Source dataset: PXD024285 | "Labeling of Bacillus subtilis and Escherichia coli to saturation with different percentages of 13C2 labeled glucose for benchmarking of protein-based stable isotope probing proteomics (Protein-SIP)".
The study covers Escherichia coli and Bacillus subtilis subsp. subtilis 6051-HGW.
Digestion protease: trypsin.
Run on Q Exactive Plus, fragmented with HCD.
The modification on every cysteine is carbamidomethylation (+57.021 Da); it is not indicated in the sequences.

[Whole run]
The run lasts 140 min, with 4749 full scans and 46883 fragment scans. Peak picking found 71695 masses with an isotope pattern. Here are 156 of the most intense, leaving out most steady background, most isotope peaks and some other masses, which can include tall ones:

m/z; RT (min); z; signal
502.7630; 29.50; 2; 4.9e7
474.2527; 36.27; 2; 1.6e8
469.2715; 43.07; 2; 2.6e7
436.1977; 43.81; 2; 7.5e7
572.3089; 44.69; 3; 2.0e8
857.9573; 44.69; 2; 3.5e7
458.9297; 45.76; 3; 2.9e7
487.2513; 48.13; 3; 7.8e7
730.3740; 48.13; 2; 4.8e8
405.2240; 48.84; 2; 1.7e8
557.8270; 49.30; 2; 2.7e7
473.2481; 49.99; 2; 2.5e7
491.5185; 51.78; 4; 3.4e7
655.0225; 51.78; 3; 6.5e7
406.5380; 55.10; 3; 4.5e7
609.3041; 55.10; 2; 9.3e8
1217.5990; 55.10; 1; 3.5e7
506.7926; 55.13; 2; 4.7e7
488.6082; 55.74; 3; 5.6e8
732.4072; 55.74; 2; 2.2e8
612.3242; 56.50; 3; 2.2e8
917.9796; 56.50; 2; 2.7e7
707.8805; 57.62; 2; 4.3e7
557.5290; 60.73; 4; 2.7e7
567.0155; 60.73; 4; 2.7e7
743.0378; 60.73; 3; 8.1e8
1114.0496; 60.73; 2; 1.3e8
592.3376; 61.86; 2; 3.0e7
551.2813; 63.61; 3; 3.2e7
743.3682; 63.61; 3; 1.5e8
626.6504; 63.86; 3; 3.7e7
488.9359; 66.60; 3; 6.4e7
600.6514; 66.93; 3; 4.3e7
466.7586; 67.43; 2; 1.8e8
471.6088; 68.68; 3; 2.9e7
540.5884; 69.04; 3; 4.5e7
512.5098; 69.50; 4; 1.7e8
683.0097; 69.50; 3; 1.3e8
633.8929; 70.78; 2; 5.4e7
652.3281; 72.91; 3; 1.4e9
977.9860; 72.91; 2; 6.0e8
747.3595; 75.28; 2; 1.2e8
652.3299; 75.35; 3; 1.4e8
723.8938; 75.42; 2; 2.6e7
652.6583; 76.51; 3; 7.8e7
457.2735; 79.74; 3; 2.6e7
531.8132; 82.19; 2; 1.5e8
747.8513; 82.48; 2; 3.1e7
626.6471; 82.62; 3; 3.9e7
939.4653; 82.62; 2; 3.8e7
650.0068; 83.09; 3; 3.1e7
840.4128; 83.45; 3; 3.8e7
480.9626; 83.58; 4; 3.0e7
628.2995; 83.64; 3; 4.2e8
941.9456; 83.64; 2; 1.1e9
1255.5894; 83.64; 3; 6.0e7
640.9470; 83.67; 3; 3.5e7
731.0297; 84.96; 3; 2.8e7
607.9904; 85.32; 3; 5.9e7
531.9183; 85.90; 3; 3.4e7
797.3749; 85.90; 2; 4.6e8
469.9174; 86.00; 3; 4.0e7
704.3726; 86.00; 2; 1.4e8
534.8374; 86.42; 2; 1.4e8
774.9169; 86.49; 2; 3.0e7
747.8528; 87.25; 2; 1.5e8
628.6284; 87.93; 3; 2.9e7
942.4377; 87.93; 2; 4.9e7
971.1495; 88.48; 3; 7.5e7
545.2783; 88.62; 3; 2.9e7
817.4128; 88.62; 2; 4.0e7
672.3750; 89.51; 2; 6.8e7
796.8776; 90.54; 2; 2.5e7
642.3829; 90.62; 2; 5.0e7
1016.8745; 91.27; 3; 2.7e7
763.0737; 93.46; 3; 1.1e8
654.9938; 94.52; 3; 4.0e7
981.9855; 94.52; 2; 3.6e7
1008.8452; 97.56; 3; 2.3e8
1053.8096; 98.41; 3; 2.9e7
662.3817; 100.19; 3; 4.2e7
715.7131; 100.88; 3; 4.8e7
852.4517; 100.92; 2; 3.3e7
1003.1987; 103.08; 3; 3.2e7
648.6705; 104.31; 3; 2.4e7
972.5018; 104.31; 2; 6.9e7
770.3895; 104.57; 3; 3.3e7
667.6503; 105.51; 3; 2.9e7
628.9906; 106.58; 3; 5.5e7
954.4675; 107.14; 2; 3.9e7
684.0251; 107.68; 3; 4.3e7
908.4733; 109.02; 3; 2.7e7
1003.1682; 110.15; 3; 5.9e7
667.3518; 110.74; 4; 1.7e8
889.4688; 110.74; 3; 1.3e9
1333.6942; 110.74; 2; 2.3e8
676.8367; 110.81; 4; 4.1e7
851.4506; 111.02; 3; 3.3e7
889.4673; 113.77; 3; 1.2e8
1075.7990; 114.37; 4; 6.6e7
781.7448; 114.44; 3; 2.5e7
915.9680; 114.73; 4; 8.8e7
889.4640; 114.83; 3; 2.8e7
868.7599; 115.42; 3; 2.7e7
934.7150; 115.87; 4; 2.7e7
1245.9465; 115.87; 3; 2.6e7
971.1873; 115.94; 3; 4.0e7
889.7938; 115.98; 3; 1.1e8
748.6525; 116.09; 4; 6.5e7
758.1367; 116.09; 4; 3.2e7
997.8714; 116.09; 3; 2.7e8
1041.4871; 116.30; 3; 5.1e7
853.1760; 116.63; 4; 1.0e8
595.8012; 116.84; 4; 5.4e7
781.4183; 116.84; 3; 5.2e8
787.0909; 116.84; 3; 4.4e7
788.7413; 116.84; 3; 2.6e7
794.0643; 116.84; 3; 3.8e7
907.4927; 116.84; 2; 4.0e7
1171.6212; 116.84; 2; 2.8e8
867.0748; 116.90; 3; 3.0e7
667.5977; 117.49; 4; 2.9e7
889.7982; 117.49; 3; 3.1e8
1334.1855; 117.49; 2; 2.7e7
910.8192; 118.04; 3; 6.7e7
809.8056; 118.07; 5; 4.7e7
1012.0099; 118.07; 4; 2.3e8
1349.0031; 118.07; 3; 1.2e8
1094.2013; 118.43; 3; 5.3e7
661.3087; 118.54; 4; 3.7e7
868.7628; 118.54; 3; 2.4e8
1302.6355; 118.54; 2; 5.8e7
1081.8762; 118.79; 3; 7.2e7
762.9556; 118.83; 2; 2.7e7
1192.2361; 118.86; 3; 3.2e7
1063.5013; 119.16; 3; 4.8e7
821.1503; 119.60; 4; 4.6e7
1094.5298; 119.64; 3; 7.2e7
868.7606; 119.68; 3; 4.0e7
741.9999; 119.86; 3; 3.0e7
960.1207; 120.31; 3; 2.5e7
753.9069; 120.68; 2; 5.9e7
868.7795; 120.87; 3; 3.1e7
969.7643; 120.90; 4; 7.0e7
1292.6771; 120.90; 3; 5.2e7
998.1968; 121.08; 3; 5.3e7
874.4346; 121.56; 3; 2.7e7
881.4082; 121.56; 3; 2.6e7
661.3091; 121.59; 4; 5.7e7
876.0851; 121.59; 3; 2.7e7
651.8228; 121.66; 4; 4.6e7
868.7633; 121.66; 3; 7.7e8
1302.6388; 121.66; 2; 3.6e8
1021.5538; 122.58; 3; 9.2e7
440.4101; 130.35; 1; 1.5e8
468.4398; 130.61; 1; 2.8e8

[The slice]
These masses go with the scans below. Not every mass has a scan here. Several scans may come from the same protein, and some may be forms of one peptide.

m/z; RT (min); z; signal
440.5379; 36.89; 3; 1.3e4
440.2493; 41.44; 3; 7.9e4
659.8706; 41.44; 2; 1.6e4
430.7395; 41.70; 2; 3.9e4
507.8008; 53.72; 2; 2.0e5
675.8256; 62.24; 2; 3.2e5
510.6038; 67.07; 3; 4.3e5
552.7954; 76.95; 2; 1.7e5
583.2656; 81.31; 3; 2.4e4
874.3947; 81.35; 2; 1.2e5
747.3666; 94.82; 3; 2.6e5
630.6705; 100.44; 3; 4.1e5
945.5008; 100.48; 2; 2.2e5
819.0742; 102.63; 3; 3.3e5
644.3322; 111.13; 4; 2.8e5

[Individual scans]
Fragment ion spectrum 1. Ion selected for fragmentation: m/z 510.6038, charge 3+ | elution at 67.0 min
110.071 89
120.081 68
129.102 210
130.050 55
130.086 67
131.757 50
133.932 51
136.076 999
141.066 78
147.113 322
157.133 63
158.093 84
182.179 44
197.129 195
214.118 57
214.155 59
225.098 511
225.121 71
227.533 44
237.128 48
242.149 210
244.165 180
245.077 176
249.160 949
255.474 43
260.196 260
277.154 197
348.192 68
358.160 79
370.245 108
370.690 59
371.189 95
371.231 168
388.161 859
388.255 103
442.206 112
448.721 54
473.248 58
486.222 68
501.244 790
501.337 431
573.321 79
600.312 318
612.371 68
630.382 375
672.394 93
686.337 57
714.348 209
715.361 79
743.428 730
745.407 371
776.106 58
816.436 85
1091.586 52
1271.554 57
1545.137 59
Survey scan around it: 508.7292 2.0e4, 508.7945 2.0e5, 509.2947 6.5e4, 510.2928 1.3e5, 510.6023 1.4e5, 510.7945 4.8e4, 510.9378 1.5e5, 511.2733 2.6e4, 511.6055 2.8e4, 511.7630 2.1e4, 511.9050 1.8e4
Best match: SHYLVNADELQIK
P(correct): 99%
Alternative assignments: none
Peak assignments: 147.11 = y1; 260.20 = y2; 388.26 = y3; 501.34 = y4; 630.38 = y5; 745.41 = y6; 816.44 = y7; 225.10 = b2; 388.16 = b3; 501.24 = b4; 600.31 = b5; 714.35 = b6; 129.10 = y1-H2O; 130.09 = y1-NH3; 370.25 = y3-H2O; 371.23 = y3-NH3; 612.37 = y5-H2O; 473.25 = a4; 214.12 = internal-VN; 214.16 = internal-LQ-CO; 242.15 = internal-LQ; 245.08 = internal-DE; 358.16 = internal-DEL; 371.19 = internal-ELQ; 486.22 = internal-DELQ; 110.07 = H immonium; 136.08 = Y immonium
Apparently also in the isolation window: YLAVELSPK, 2+, precursor 510.29. Ions: 244.17 = y2; 277.15 = b2; 348.19 = b3; 573.32 = y5; 672.39 = y6; 743.43 = y7

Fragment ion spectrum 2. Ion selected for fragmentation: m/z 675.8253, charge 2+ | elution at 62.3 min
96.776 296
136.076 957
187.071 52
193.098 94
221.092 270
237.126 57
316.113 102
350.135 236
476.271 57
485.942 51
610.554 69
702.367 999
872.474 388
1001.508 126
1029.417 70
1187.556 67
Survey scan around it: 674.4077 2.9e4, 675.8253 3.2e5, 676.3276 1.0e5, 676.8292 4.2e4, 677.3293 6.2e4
Best match: YGEEGLPEDTIK
P(correct): 99%
Alternative assignments: none
Peak assignments: 476.27 = y4; 702.37 = y6; 872.47 = y8; 1001.51 = y9; 221.09 = b2; 350.14 = b3; 193.10 = a2; 187.07 = internal-GE; 316.11 = internal-GEE; 136.08 = Y immonium

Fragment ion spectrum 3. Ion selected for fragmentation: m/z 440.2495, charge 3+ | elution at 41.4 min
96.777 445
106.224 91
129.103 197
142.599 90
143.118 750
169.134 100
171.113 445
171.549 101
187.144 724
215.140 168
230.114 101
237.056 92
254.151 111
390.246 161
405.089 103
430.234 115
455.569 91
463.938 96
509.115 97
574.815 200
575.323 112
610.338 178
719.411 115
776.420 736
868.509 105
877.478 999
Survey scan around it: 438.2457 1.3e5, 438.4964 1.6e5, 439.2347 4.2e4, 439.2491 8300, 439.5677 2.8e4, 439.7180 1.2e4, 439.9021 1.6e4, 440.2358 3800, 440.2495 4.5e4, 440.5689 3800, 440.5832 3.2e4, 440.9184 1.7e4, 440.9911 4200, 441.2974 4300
Best match: VAGTITGSEISKR
P(correct): 99%
Alternative assignments: none
Peak assignments: 390.25 = y3; 719.41 = y6; 776.42 = y7; 877.48 = y8; 574.82 = y11++; 610.34 = y12++; 171.11 = b2; 430.23 = y8-H2O++; 143.12 = a2; 187.14 = internal-TI-CO; 215.14 = internal-TI; 230.11 = internal-AGT

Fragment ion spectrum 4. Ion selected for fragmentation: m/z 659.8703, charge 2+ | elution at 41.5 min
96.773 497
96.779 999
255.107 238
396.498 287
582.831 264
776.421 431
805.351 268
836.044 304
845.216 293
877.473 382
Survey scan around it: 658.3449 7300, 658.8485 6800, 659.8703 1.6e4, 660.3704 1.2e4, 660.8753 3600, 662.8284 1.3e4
Best match: VAGTITGSEISKR
P(correct): 60%
Alternative assignments: something unlisted (prob. 40%)
Peak assignments: 776.42 = y7; 877.47 = y8

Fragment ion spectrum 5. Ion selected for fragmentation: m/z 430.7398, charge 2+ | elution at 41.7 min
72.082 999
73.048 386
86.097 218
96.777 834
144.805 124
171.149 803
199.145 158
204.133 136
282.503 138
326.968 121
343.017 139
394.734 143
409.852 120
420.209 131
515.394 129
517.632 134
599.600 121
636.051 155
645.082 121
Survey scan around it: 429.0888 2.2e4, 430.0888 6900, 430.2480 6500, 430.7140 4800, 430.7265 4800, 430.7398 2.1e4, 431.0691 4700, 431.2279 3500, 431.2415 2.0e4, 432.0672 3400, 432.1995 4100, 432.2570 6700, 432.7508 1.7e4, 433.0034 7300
Best match: VVLETDGK
P(correct): 90%
Alternative assignments: none
Peak assignments: 204.13 = y2; 420.21 = y4; 199.15 = b2; 171.15 = a2; 72.08 = V immonium; 86.10 = L/I immonium

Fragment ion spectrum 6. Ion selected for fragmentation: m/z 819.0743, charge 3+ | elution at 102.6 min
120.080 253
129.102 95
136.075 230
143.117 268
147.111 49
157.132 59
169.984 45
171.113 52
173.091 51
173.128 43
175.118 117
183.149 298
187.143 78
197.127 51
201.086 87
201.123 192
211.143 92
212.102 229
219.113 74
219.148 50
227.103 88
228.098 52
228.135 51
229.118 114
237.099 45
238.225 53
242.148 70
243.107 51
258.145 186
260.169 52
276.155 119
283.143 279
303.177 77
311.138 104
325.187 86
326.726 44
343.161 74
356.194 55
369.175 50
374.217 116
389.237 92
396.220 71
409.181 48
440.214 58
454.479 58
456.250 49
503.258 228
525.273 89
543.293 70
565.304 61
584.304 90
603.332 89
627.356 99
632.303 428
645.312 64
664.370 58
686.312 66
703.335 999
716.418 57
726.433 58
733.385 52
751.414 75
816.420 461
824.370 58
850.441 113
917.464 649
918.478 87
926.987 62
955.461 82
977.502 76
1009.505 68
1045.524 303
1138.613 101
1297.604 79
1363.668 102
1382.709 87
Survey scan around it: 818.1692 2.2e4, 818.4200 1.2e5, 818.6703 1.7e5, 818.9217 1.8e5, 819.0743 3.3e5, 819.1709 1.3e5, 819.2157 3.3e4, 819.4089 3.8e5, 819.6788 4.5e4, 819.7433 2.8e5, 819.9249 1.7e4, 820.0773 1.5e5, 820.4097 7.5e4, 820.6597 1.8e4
Best match: YFSGTASQLGGIDLQTIAEEAQR
P(correct): 99%
Alternative assignments: none
Peak assignments: 175.12 = y1; 303.18 = y2; 374.22 = y3; 503.26 = y4; 632.30 = y5; 703.34 = y6; 816.42 = y7; 917.46 = y8; 1045.52 = y9; 311.14 = b2; 955.46 = b9; 1297.60 = b13; 686.31 = y6-NH3; 283.14 = a2; 143.12 = internal-LG-CO; 171.11 = internal-LG; 173.09 = internal-TA; 201.09 = internal-AE; 201.12 = internal-ID-CO; 228.14 = internal-LGG; 229.12 = internal-ID; 242.15 = internal-QL; 343.16 = internal-GGID; 356.19 = internal-QLGG; 120.08 = F immonium; 136.08 = Y immonium

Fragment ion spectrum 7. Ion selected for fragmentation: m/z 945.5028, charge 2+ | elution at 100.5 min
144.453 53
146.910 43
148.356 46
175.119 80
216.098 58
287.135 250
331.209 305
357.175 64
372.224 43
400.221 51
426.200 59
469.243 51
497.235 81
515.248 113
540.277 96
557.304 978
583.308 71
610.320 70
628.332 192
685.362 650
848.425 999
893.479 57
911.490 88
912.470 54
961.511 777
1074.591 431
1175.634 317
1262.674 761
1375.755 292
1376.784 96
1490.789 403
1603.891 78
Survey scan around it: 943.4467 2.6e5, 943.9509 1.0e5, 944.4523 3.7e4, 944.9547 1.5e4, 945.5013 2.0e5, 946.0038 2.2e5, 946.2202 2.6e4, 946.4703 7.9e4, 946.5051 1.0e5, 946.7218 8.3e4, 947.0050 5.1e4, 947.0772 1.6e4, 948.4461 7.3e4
Best match: ASQLDLSTLLYQPEGVR
P(correct): 99%
Alternative assignments: none
Peak assignments: 175.12 = y1; 331.21 = y3; 557.30 = y5; 685.36 = y6; 848.43 = y7; 961.51 = y8; 1074.59 = y9; 1175.63 = y10; 1262.67 = y11; 1375.76 = y12; 1490.79 = y13; 1603.89 = y14; 287.14 = b3; 400.22 = b4; 515.25 = b5; 628.33 = b6; 540.28 = y5-NH3; 497.24 = b5-H2O; 610.32 = b6-H2O; 911.49 = b9-H2O; 912.47 = b9-NH3; 372.22 = a4; 216.10 = internal-SQ; 357.18 = internal-QLD

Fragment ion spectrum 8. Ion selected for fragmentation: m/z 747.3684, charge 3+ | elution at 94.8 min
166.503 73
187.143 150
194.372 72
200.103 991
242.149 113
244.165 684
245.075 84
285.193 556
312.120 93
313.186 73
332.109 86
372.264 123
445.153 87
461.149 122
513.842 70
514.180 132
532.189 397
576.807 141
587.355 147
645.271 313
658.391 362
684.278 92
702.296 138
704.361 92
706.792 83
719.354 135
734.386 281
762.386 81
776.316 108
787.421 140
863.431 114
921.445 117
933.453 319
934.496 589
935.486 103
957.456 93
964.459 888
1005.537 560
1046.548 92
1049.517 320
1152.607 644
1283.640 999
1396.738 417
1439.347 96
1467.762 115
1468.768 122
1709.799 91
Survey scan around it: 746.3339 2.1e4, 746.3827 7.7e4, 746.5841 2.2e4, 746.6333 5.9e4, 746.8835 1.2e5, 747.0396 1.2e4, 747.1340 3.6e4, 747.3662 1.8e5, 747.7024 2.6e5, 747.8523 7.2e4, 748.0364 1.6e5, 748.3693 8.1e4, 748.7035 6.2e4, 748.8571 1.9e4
Best match: AAGLSDEEAIMFAFEANTKPK
P(correct): 99%
Alternative assignments: none
Peak assignments: 244.17 = y2; 372.26 = y3; 587.36 = y5; 658.39 = y6; 787.42 = y7; 934.50 = y8; 1005.54 = y9; 1152.61 = y10; 576.81 = y10++; 1283.64 = y11; 1396.74 = y12; 1467.76 = y13; 734.39 = y13++; 863.43 = y15++; 964.46 = y17++; 1049.52 = y19++; 200.10 = b3; 313.19 = b4; 957.46 = b10; 285.19 = a4; 242.15 = internal-AGL; 245.08 = internal-DE; 332.11 = internal-SDE; 461.15 = internal-SDEE; 1468.77 = y13 iso1

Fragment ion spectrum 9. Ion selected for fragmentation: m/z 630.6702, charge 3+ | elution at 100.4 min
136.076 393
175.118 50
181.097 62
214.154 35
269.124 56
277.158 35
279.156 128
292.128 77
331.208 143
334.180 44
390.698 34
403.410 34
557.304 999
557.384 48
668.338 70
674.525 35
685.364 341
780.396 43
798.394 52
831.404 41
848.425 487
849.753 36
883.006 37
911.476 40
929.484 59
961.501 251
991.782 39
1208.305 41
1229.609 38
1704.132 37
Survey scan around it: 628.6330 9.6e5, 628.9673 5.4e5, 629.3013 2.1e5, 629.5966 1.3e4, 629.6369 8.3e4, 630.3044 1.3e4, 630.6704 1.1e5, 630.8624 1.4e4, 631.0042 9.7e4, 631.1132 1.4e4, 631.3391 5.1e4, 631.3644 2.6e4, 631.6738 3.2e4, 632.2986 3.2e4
The same neutral mass as scan 7, at another charge and at about the same time. The peaks in common include scan 7's y1, y3, y5, y6, y7 and y8.
Best match: ASQLDLSTLLYQPEGVR
P(correct): 90%
Alternative assignments: none
Peak assignments: 175.12 = y1; 331.21 = y3; 557.30 = y5; 279.16 = y5++; 685.36 = y6; 848.43 = y7; 961.50 = y8; 929.48 = b9; 668.34 = y6-NH3; 334.18 = y6-H2O++; 831.40 = y7-NH3; 269.12 = b3-H2O; 798.39 = b8-H2O; 911.48 = b9-H2O; 292.13 = internal-YQ; 136.08 = Y immonium

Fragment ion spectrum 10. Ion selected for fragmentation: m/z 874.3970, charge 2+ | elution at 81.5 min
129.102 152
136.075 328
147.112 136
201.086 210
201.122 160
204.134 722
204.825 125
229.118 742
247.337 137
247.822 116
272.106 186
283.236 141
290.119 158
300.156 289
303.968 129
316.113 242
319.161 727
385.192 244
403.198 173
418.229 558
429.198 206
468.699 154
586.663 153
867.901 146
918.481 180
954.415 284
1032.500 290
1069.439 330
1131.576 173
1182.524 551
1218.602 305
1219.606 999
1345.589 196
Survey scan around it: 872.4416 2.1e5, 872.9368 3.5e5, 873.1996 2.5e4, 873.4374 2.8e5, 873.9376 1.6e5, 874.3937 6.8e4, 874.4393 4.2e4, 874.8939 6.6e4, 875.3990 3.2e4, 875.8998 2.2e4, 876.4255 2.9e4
Best match: GMTLYLDGDSNDYVGK
P(correct): 90%
Alternative assignments: none
Peak assignments: 147.11 = y1; 204.13 = y2; 954.42 = y9; 1069.44 = y10; 1182.52 = y11; 1345.59 = y12; 290.12 = b3; 403.20 = b4; 129.10 = y1-H2O; 272.11 = b3-H2O; 385.19 = b4-H2O; 136.08 = Y immonium

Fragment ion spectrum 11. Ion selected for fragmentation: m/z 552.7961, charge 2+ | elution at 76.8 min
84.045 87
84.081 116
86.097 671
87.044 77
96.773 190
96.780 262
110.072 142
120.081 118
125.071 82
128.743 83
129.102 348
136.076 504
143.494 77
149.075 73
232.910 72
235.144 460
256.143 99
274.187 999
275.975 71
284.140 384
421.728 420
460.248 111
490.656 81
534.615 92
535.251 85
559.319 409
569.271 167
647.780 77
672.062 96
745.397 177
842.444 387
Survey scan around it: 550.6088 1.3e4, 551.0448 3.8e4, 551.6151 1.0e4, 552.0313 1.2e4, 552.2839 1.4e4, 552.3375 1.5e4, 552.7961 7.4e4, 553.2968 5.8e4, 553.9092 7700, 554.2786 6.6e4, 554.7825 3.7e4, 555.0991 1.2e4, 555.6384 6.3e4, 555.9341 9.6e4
Best match: VYPWVADVR
P(correct): 99%
Alternative assignments: none
Peak assignments: 274.19 = y2; 460.25 = y4; 559.32 = y5; 745.40 = y6; 842.44 = y7; 421.73 = y7++; 235.14 = a2; 256.14 = internal-PW-CO; 284.14 = internal-PW; 569.27 = internal-PWVAD; 136.08 = Y immonium

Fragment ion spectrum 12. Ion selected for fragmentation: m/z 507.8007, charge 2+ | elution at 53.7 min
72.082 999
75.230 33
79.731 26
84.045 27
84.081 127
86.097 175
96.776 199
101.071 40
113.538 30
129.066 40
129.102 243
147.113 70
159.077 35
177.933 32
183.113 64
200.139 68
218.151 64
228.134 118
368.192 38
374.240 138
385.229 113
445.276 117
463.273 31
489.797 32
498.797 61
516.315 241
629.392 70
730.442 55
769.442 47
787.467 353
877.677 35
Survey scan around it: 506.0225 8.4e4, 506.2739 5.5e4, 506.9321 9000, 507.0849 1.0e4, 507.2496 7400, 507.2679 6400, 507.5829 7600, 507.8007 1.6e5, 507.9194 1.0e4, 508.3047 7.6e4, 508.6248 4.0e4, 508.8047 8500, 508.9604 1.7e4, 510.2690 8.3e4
Best match: AGVGTIAAGVAK
P(correct): 99%
Alternative assignments: none
Peak assignments: 147.11 = y1; 218.15 = y2; 374.24 = y4; 445.28 = y5; 516.32 = y6; 629.39 = y7; 730.44 = y8; 787.47 = y9; 129.07 = b2; 228.13 = b3; 129.10 = y1-H2O; 385.23 = y9-H2O++; 463.27 = y11-H2O++; 368.19 = b5-H2O; 101.07 = a2; 200.14 = a3; 498.80 = p-H2O++; 159.08 = internal-GT; 72.08 = V immonium; 84.08 = K-NH3 immonium; 86.10 = L/I immonium

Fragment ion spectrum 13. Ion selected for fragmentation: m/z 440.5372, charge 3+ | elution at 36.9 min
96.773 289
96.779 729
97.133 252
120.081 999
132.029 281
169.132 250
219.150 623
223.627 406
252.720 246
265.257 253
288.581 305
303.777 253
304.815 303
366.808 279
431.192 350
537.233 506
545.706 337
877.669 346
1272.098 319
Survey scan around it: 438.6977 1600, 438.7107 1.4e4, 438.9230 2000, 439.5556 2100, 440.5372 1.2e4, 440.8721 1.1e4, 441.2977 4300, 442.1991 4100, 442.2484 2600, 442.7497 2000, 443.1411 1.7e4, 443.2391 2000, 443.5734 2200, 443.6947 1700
Best match: FVPDENGDDRR
P(correct): 90%
Alternative assignments: none
Peak assignments: 223.63 = y3++; 431.19 = y7++; 537.23 = y9++; 219.15 = a2; 120.08 = F immonium

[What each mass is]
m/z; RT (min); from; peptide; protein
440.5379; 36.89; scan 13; FVPDENGDDRR; gltA
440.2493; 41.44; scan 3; VAGTITGSEISKR; gltA
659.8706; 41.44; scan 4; VAGTITGSEISKR (uncertain); gltA, if the peptide is right
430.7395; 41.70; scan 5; VVLETDGK; gltA
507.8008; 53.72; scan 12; AGVGTIAAGVAK; gltA
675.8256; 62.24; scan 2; YGEEGLPEDTIK; gltA
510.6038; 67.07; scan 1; SHYLVNADELQIK; gltA
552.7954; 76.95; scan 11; VYPWVADVR; gltA
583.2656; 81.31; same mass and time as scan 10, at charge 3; GMTLYLDGDSNDYVGK; gltA
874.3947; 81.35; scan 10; GMTLYLDGDSNDYVGK; gltA
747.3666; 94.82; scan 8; AAGLSDEEAIMFAFEANTKPK; gltA
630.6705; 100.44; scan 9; ASQLDLSTLLYQPEGVR; gltA
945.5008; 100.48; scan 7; ASQLDLSTLLYQPEGVR; gltA
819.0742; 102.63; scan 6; YFSGTASQLGGIDLQTIAEEAQR; gltA
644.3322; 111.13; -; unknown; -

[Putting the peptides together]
- Scans 1, 2, 3, 5, 6, 7, 8, 9, 10, 11, 12 and 13: 11 peptides of Glutamate synthase [NADPH] large chain (gltA, P39812). These scans cover residues 748-770, 905-915, 930-942, 960-968, 1015-1026, 1076-1083, 1191-1207, 1252-1276, 1294-1309 and 1486-1506 of its 1520 residues. Scan 4 may belong here too.